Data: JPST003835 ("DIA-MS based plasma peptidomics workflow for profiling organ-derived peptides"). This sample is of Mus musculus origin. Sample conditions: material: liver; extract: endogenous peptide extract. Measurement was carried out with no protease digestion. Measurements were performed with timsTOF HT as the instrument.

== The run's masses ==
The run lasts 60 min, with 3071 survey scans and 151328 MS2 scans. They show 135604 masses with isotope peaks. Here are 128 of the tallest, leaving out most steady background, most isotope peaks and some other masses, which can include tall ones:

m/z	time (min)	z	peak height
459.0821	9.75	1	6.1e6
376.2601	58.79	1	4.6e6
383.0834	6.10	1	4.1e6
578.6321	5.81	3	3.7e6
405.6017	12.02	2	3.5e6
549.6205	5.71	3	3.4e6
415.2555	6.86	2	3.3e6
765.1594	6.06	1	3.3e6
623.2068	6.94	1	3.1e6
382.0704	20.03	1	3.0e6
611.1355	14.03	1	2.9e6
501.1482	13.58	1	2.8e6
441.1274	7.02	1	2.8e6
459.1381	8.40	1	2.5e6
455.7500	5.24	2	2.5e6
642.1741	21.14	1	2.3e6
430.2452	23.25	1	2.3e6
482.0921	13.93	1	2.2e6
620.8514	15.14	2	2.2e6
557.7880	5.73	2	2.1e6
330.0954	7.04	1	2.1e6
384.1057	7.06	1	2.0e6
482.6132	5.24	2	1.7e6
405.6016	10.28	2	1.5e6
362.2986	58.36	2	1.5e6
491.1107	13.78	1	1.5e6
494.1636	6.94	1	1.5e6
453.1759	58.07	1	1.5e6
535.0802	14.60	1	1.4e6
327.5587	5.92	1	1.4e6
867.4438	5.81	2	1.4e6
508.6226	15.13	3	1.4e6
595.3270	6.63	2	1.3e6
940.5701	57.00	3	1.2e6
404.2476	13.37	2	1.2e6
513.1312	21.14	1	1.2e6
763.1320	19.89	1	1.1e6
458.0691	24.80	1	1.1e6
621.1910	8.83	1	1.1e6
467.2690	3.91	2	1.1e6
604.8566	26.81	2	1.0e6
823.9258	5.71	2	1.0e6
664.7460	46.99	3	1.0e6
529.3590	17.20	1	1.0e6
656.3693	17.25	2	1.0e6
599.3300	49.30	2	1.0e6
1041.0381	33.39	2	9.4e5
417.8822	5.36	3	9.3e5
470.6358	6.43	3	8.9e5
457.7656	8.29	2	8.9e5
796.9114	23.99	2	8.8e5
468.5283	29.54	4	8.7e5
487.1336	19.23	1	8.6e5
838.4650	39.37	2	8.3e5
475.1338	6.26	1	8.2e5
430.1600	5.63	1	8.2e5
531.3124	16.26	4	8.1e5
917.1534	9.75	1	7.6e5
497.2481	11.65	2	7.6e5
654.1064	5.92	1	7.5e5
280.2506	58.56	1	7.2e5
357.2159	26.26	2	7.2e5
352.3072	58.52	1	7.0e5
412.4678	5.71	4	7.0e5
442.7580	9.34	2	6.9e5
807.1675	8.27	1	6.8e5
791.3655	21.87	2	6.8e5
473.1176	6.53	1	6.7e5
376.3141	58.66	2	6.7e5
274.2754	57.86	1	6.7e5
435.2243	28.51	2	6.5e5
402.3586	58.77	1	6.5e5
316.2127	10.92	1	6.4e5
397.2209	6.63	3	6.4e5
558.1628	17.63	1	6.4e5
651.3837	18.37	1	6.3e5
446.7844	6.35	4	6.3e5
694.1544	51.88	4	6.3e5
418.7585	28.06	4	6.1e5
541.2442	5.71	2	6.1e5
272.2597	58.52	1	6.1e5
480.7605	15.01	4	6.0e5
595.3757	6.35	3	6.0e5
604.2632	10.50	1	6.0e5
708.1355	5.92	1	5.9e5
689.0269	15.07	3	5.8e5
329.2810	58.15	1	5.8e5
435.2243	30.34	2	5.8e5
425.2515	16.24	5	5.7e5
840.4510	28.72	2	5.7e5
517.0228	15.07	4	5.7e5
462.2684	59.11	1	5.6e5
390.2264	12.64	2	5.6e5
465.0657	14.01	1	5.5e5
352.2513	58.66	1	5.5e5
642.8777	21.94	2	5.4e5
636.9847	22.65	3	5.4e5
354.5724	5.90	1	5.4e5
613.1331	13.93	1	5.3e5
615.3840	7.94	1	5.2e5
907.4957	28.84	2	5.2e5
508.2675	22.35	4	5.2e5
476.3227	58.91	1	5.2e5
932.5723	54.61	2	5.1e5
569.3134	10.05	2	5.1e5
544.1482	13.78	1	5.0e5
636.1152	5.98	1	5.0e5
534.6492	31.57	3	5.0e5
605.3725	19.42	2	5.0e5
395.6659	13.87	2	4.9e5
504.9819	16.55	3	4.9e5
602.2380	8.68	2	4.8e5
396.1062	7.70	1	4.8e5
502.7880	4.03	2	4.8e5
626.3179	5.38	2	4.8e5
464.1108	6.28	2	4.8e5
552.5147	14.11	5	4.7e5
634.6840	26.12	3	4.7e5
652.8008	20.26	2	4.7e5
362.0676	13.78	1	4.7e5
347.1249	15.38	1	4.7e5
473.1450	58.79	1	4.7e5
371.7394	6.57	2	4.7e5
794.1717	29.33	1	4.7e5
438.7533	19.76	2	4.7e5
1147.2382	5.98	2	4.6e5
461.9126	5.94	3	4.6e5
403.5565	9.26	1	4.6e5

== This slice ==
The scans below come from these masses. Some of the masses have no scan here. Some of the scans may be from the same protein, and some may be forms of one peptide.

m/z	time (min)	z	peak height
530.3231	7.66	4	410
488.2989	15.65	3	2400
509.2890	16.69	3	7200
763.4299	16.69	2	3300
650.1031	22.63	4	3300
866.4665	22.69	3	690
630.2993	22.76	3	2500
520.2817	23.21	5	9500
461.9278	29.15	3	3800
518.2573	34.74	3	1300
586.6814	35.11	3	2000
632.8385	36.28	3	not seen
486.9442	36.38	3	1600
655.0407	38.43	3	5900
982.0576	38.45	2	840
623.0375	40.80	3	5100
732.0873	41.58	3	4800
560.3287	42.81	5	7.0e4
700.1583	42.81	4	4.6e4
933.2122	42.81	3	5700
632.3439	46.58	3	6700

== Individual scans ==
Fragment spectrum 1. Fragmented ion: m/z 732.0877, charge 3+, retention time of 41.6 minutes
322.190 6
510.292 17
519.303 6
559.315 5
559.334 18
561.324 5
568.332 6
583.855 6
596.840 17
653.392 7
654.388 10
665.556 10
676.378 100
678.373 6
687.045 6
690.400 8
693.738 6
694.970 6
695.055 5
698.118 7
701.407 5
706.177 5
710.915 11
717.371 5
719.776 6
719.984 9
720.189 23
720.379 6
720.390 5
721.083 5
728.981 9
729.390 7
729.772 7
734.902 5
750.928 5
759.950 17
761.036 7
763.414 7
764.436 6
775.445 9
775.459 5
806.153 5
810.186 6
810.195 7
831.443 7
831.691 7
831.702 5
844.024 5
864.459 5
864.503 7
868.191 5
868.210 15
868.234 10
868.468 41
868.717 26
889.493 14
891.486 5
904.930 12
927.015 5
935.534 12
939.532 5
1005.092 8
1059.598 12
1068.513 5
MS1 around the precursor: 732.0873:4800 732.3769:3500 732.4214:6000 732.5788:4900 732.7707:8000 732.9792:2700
Proposed sequence: GQAAARPLVATVGLNVPASVRF
Confidence: probable, 90%
Alternatives: none in contention
Assigned peaks:
- 676.378: y6
- 559.334: b12-H2O²⁺
- 759.950: b16²⁺
- 510.292: b11-NH3²⁺
- 596.840: b13²⁺
- 889.493: y8
- 1059.598: y10
- 935.534: b10
- 775.445: y7
- 1005.092: y20²⁺
- 864.503: b9
- 653.392: b14²⁺
- 322.190: y2
- 568.332: b12²⁺
- 701.407: b15-H2O²⁺
- 750.928: b16-H2O²⁺
- 561.324: y5-H2O

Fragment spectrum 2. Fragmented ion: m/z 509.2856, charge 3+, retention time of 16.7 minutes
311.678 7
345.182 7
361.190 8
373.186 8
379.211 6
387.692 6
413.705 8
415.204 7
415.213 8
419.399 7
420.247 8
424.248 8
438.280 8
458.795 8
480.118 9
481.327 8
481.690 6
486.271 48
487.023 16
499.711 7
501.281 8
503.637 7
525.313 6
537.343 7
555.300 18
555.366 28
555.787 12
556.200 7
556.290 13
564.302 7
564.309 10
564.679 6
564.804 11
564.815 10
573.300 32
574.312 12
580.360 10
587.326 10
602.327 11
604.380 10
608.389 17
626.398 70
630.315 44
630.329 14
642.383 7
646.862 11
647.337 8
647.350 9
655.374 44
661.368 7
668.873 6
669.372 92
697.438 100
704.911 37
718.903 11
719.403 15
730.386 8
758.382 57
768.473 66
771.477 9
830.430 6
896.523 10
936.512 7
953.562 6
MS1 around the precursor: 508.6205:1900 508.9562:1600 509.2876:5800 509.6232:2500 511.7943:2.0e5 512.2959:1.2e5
Proposed sequence: RESLSGQAAARPLVA
Confidence: secure, 99%
Alternatives: none in contention
Assigned peaks:
- 697.438: y7
- 669.372: b13²⁺
- 626.398: y6
- 768.473: y8
- 758.382: b7
- 486.271: b4
- 630.315: b6
- 573.300: b5
- 555.366: y5
- 555.300: b11-H2O²⁺
- 719.403: b14²⁺ iso1
- 556.290: b11-NH3²⁺ iso1
- 555.787: b11-NH3²⁺
- 602.327: a6
- 718.903: b14²⁺
- 896.523: y9
- 415.213: b8²⁺
- 730.386: a7
- 373.186: b3
- 345.182: a3
- 936.512: y10-NH3
- 564.302: b11²⁺
- 953.562: y10

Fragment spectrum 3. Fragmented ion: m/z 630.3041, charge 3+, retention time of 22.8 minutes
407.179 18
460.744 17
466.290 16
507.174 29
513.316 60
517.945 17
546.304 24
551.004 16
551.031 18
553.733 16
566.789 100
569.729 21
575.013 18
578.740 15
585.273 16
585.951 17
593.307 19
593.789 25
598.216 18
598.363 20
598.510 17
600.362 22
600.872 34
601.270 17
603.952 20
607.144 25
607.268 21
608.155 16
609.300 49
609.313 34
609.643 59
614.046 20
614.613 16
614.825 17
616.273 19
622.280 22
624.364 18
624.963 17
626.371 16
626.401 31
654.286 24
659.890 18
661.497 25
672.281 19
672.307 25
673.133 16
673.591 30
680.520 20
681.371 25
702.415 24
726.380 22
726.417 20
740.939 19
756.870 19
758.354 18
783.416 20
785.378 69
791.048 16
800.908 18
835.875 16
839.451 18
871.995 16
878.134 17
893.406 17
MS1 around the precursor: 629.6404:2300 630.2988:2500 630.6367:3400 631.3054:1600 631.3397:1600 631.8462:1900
Proposed sequence: [Acetyl]-ADRDATLWASHEKM[Oxidation]LS
Confidence: uncertain, 60%
Alternatives: none in contention
Assigned peaks:
- 785.378: b7
- 609.300: y10²⁺
- 672.307: b6
- 654.286: b6-H2O
- 835.875: b14²⁺

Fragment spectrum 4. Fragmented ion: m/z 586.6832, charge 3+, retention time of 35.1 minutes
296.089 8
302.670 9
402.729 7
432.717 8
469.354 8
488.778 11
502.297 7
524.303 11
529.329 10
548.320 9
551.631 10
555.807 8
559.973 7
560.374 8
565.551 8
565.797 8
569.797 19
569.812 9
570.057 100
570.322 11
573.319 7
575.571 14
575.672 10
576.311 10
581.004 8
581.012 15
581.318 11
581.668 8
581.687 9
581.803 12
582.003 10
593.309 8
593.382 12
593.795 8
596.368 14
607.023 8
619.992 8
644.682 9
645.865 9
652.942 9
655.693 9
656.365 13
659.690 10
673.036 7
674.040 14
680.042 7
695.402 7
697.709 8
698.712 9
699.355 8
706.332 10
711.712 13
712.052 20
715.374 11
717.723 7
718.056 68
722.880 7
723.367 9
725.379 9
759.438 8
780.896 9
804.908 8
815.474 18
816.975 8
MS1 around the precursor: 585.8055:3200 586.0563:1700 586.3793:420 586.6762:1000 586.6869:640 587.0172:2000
Proposed sequence: KILIENPKQWLTFK
Confidence: uncertain, 60%
Alternatives: none in contention
Assigned peaks:
- 815.474: y13²⁺
- 524.303: y8²⁺
- 581.318: y9²⁺
- 581.004: parent-NH3³⁺
- 402.729: y6-H2O²⁺

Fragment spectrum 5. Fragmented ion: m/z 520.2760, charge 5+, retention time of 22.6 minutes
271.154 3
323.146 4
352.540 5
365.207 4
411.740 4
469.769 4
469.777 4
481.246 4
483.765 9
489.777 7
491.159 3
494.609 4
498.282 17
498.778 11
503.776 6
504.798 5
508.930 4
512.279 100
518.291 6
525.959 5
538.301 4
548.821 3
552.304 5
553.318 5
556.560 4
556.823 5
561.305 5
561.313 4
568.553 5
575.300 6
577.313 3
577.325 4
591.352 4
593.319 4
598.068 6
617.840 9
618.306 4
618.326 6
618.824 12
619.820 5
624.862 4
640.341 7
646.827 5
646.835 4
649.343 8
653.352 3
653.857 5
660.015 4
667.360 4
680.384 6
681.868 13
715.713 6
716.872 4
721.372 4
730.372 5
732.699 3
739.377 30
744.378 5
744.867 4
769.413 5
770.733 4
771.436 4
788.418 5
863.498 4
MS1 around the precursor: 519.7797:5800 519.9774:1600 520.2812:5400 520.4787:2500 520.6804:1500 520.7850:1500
Proposed sequence: RNPANRLGSGPDGAEEIKRHIFY
Confidence: probable, 90%
Alternatives: none in contention
Assigned peaks:
- 512.279: b10²⁺
- 739.377: y12²⁺
- 681.868: y11²⁺
- 617.840: y9²⁺
- 483.765: b9²⁺
- 646.827: b13²⁺
- 553.318: y8²⁺
- 730.372: y12-H2O²⁺
- 653.857: y10²⁺ iso1
- 863.498: y6
- 618.306: b12²⁺
- 411.740: b7²⁺
- 653.352: y10²⁺
- 271.154: b2

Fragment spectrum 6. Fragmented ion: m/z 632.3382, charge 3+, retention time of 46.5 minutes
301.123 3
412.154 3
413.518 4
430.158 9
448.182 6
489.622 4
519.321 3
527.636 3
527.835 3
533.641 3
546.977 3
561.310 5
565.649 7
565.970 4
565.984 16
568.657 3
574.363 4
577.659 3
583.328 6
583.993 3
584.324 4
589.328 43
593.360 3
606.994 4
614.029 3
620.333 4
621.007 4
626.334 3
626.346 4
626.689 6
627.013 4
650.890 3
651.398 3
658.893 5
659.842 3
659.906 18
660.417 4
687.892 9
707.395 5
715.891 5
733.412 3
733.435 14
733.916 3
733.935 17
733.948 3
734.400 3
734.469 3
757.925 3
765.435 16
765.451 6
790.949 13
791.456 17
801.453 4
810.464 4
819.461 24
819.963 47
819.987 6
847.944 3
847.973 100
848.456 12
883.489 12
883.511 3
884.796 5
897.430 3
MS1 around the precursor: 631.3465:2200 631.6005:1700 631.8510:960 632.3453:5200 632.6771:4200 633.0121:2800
Proposed sequence: [Acetyl]-SAGGDFGNPLRKFKLVF
Confidence: probable, 90%
Alternatives: none in contention
Assigned peaks:
- 847.973: y15²⁺
- 589.328: y16³⁺
- 819.461: y14²⁺
- 659.906: y11²⁺
- 791.456: y13²⁺ iso1
- 733.935: y12²⁺ iso1
- 733.435: y12²⁺
- 790.949: y13²⁺
- 883.489: y16²⁺
- 430.158: b5
- 565.649: y15³⁺
- 626.346: parent-H2O³⁺
- 810.464: y14-H2O²⁺
- 574.363: y9²⁺

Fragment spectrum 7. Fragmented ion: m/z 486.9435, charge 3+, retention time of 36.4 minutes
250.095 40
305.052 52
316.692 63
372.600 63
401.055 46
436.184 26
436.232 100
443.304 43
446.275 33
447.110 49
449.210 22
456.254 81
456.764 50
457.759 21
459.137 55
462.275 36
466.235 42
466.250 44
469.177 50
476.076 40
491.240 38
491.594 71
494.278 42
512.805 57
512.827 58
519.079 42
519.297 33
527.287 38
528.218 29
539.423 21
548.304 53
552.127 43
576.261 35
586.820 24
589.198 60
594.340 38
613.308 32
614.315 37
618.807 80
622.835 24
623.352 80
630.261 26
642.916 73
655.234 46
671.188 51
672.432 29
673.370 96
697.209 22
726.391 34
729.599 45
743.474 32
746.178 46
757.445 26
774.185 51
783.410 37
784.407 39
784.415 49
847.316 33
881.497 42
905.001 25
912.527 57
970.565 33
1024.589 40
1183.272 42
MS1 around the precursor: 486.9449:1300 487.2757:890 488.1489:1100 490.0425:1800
Proposed sequence: LTGYIKGIFGFRS
Confidence: secure, 99%
Alternatives: none in contention
Assigned peaks:
- 673.370: y12²⁺
- 456.254: y8²⁺
- 512.805: y9²⁺
- 548.304: b5
- 466.235: y4
- 1024.589: y9
- 594.340: y10²⁺
- 614.315: y11-NH3²⁺
- 783.410: y7
- 726.391: y6
- 613.308: y5
- 622.835: y11²⁺
- 449.210: y4-NH3

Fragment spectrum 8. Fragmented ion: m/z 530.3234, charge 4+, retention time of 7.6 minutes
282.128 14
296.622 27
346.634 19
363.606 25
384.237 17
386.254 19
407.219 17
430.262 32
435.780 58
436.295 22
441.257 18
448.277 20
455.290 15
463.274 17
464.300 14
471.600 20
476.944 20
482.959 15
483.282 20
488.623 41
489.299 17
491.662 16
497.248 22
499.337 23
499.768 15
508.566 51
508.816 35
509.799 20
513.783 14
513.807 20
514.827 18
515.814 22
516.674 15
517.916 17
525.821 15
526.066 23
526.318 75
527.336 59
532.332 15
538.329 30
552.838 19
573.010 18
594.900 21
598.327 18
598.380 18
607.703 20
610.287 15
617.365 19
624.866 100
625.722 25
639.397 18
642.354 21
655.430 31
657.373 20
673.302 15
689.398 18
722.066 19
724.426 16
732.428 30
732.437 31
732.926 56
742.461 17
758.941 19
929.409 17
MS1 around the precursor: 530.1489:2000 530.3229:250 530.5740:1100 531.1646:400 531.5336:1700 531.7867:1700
Proposed sequence: SRGIIKSKGYILQAKRRGS
Confidence: probable, 90%
Alternatives: none in contention
Assigned peaks:
- 624.866: y11²⁺
- 527.336: b5
- 435.780: b8²⁺
- 508.566: y18⁴⁺
- 488.623: y13³⁺
- 508.816: y18⁴⁺ iso1
- 655.430: b6
- 732.428: y13²⁺
- 625.722: y17³⁺
- 526.066: parent-NH3⁴⁺
- 499.337: a5
- 657.373: y6-NH3
- 514.827: y9²⁺
- 742.461: b7
- 525.821: parent-H2O⁴⁺
- 455.290: b9-H2O²⁺
- 464.300: b9²⁺

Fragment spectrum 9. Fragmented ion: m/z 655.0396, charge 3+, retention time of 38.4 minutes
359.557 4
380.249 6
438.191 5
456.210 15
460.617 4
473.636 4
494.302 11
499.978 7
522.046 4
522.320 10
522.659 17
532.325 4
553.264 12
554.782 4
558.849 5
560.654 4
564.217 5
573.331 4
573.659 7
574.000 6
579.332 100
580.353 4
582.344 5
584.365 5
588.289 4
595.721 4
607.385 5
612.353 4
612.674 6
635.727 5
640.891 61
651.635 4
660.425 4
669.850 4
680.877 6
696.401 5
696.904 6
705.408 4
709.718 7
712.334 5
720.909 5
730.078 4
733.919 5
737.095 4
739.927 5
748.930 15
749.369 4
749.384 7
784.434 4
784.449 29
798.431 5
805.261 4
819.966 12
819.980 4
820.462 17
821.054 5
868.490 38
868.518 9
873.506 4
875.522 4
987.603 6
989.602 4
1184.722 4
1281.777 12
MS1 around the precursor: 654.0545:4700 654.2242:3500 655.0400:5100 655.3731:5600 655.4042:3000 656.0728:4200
Proposed sequence: GAVPAASEPPVLDVKRPFL
Confidence: secure, 99%
Alternatives: none in contention
Assigned peaks:
- 579.332: y16³⁺
- 640.891: y11²⁺
- 868.490: y16²⁺
- 784.449: y14²⁺
- 820.462: y15²⁺ iso1
- 456.210: PAASE internal
- 748.930: y13²⁺
- 553.264: PAASEP internal
- 819.966: y15²⁺
- 494.302: y8²⁺
- 987.603: y8
- 380.249: y6²⁺
- 696.904: y12-NH3²⁺
- 696.401: y12-H2O²⁺
- 739.927: y13-H2O²⁺
- 660.425: y5
- 532.325: y4
- 612.353: y17³⁺
- 705.408: y12²⁺

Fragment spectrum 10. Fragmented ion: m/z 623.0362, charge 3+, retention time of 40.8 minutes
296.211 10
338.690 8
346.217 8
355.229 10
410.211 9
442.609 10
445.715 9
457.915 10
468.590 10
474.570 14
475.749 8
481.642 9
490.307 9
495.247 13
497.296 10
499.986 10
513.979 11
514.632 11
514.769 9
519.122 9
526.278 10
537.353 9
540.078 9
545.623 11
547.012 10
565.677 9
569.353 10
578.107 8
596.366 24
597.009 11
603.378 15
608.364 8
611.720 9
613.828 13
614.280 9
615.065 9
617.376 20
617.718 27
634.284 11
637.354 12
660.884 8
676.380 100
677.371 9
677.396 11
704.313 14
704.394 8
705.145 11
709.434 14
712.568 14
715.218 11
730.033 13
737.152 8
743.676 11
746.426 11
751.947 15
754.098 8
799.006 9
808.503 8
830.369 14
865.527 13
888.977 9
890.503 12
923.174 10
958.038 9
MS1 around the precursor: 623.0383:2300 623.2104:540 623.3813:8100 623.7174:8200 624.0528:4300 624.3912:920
Compared with scan 1, this peptide measures about 327.15 Da lighter. The peaks in common include scan 1's y6. Shifted by that mass, divided by the ion's charge: scan 1's b9 to 537.353 (b5 here), b16²⁺ to 596.366 (b12²⁺ here).
Proposed sequence: ARPLVATVGLNVPASVRF
Confidence: probable, 90%
Alternatives: none in contention
Assigned peaks:
- 676.380: y6
- 596.366: b12²⁺
- 709.434: b7
- 865.527: b9
- 537.353: b5
- 346.217: b7-H2O²⁺
- 808.503: b8
- 338.690: y6²⁺

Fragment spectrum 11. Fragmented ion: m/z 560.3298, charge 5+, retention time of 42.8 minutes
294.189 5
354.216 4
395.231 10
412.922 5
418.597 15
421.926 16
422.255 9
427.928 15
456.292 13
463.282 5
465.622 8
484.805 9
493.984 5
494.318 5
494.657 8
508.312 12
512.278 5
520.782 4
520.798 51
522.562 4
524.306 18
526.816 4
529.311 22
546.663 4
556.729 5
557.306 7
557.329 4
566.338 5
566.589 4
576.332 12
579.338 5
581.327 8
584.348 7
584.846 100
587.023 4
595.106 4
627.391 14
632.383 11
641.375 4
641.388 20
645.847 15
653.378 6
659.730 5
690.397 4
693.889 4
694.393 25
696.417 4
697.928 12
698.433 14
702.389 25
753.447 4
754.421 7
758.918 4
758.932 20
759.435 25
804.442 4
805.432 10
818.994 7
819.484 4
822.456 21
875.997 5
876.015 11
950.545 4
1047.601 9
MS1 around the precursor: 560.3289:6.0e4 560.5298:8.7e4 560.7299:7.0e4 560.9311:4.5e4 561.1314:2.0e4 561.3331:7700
Proposed sequence: RGLTERVLDKILIENPKQWLTFK
Confidence: secure, 99%
Alternatives: none in contention
Assigned peaks:
- 584.846: b10²⁺
- 520.798: b9²⁺
- 702.389: y11²⁺
- 694.393: y5
- 759.435: y12²⁺ iso1
- 529.311: a5
- 822.456: y6
- 641.388: b11²⁺
- 758.932: y12²⁺
- 524.306: y8²⁺
- 427.928: b11³⁺
- 645.847: y10²⁺
- 698.433: b12²⁺ iso1
- 576.332: b10-NH3²⁺
- 697.928: b12²⁺
- 508.312: y4
- 876.015: b15²⁺
- 632.383: b11-H2O²⁺
- 395.231: y3
- 805.432: y6-NH3
- 1047.601: y8
- 581.327: y9²⁺
- 465.622: b12³⁺
- 584.348: b15³⁺
- 557.306: b5
- 818.994: b14²⁺
- 653.378: PKQWL internal
- 463.282: b8²⁺
- 556.729: parent-H2O⁵⁺
- 804.442: y6-H2O
- 354.216: PKQ internal
- 950.545: y7

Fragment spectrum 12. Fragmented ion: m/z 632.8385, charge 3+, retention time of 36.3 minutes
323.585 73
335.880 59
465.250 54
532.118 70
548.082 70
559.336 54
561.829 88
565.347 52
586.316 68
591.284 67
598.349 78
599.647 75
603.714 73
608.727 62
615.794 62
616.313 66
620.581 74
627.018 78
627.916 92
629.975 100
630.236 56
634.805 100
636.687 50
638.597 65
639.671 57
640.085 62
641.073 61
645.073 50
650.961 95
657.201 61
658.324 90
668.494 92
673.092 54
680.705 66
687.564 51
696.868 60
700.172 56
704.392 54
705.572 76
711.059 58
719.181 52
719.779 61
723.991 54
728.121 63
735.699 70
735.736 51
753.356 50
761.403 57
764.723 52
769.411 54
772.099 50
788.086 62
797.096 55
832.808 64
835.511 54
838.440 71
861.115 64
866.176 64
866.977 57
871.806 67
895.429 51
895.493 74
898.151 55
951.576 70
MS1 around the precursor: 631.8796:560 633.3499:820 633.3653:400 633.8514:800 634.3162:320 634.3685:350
Proposed sequence: unidentified

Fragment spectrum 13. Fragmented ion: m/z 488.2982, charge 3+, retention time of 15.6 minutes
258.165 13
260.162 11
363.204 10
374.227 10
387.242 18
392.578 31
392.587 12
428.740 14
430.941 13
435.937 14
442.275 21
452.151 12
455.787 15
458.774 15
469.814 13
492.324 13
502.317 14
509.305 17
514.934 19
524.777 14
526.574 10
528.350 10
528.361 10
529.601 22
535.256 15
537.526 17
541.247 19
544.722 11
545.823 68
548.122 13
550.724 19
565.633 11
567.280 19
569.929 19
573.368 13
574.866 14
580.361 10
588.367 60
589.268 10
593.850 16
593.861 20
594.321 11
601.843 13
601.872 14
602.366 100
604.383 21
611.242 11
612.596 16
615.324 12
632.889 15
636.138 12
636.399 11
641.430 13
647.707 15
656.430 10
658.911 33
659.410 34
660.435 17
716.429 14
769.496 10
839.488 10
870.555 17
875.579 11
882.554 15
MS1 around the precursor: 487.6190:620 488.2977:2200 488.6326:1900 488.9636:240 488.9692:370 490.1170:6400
Proposed sequence: SRGIIKSKGYILQ
Confidence: probable, 90%
Alternatives: none in contention
Assigned peaks:
- 602.366: b11²⁺
- 545.823: b10²⁺
- 659.410: b12²⁺ iso1
- 658.911: b12²⁺
- 870.555: b8
- 593.850: b11-NH3²⁺
- 260.162: y2

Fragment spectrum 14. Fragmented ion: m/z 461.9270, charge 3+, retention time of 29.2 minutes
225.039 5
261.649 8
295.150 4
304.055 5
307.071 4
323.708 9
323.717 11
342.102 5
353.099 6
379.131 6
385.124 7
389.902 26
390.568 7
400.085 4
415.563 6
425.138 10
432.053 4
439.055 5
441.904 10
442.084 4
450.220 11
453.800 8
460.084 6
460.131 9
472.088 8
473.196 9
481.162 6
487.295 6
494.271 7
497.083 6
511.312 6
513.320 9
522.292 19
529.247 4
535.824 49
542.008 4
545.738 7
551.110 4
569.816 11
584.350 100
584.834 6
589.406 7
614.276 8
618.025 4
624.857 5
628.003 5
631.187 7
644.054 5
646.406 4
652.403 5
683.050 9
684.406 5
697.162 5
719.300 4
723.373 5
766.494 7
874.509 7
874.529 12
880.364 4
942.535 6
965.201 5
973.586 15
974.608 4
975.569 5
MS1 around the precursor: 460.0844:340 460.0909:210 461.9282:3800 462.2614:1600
Proposed sequence: SEPPVLDVKRPF
Confidence: probable, 90%
Alternatives: none in contention
Assigned peaks:
- 584.350: y10²⁺
- 535.824: y9²⁺
- 389.902: y10³⁺
- 522.292: PPVLD internal
- 973.586: y8
- 323.708: y5²⁺
- 487.295: y8²⁺
- 652.403: PVLDVK internal
- 646.406: y5

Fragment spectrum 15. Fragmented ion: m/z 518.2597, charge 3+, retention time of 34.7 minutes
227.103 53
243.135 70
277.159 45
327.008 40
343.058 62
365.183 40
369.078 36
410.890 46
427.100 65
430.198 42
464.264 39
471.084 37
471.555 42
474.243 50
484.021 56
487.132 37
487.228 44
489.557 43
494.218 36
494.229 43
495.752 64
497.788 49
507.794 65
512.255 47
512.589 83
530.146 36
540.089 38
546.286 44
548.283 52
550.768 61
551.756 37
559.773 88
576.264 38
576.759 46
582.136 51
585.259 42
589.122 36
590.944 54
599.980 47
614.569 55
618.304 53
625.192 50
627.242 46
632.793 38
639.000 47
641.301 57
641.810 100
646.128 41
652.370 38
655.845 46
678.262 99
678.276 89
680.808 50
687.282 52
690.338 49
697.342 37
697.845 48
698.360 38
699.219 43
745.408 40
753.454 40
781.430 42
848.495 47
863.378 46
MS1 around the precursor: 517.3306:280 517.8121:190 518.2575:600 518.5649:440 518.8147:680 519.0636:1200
Proposed sequence: no reliable match

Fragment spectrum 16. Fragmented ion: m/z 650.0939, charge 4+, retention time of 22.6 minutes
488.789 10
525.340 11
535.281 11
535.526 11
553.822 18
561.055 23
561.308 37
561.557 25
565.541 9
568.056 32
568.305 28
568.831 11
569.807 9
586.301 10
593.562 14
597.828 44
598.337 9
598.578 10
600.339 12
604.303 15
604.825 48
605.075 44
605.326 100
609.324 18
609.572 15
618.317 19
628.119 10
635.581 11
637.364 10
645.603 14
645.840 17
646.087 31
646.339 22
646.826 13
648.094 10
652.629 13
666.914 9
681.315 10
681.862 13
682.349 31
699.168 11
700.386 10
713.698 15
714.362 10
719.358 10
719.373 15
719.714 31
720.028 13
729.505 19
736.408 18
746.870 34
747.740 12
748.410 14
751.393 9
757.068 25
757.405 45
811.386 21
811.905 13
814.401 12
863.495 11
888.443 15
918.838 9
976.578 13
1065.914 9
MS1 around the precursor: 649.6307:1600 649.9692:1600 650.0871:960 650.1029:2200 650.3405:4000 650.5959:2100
Same neutral mass as scan 5, at another charge and at about the same time. Shared peaks include scan 5's b12²⁺, b13²⁺, y6 and y11²⁺.
Proposed sequence: RNPANRLGSGPDGAEEIKRHIFY
Confidence: probable, 90%
Alternatives: none in contention
Assigned peaks:
- 757.405: b21³⁺ iso1
- 746.870: b15²⁺
- 719.714: b20³⁺ iso1
- 646.087: parent-NH3⁴⁺ iso1
- 682.349: b14²⁺
- 757.068: b21³⁺
- 646.339: parent-NH3⁴⁺ iso2
- 811.386: b16²⁺
- 618.317: b12²⁺
- 609.324: y9-NH3²⁺
- 645.840: parent-NH3⁴⁺
- 719.373: b20³⁺
- 888.443: y16²⁺
- 646.826: b13²⁺
- 681.862: y11²⁺
- 976.578: y7
- 863.495: y6
- 535.281: b5-H2O
- 488.789: y7²⁺

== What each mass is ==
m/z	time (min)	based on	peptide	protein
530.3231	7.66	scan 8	SRGIIKSKGYILQAKRRGS	Gclm
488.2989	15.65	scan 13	SRGIIKSKGYILQ	Gclm
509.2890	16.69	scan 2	RESLSGQAAARPLVA	Uqcrfs1
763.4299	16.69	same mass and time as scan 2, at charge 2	RESLSGQAAARPLVA	Uqcrfs1
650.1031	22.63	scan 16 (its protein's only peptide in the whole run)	RNPANRLGSGPDGAEEIKRHIFY	Rps6ka1 (rests on one peptide)
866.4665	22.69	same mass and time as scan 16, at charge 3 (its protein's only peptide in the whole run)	RNPANRLGSGPDGAEEIKRHIFY	Rps6ka1 (rests on one peptide)
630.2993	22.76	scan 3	[Acetyl]-ADRDATLWASHEKM[Oxidation]LS (uncertain)	Shmt1, if the peptide is right
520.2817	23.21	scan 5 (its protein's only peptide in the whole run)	RNPANRLGSGPDGAEEIKRHIFY	Rps6ka1 (rests on one peptide)
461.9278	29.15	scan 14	SEPPVLDVKRPF	Uqcrfs1
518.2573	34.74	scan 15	unknown	-
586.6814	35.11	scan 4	KILIENPKQWLTFK (uncertain)	Pter, if the peptide is right
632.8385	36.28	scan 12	unknown	-
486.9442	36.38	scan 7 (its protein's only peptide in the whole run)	LTGYIKGIFGFRS	Srp68 (rests on one peptide)
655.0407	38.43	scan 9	GAVPAASEPPVLDVKRPFL	Uqcrfs1
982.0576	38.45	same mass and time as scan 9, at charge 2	GAVPAASEPPVLDVKRPFL	Uqcrfs1
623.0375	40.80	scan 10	ARPLVATVGLNVPASVRF	Uqcrfs1
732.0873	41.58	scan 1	GQAAARPLVATVGLNVPASVRF	Uqcrfs1
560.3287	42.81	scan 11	RGLTERVLDKILIENPKQWLTFK	Pter
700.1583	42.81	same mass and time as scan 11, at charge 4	RGLTERVLDKILIENPKQWLTFK	Pter
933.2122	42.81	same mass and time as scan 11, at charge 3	RGLTERVLDKILIENPKQWLTFK	Pter
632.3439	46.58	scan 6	[Acetyl]-SAGGDFGNPLRKFKLVF	Rab6a (or a close relative)

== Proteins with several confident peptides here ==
- Scans 1, 2, 9, 10 and 14: 5 peptides of Cytochrome b-c1 complex subunit Rieske, mitochondrial (Uqcrfs1, Q9CR68). These scans cover residues 32-50 and 52-78 of its 274 residues.
- Scans 8 and 13: 2 peptides of Glutamate--cysteine ligase regulatory subunit (Gclm, O09172). These scans cover residues 256-274 of its 274 residues.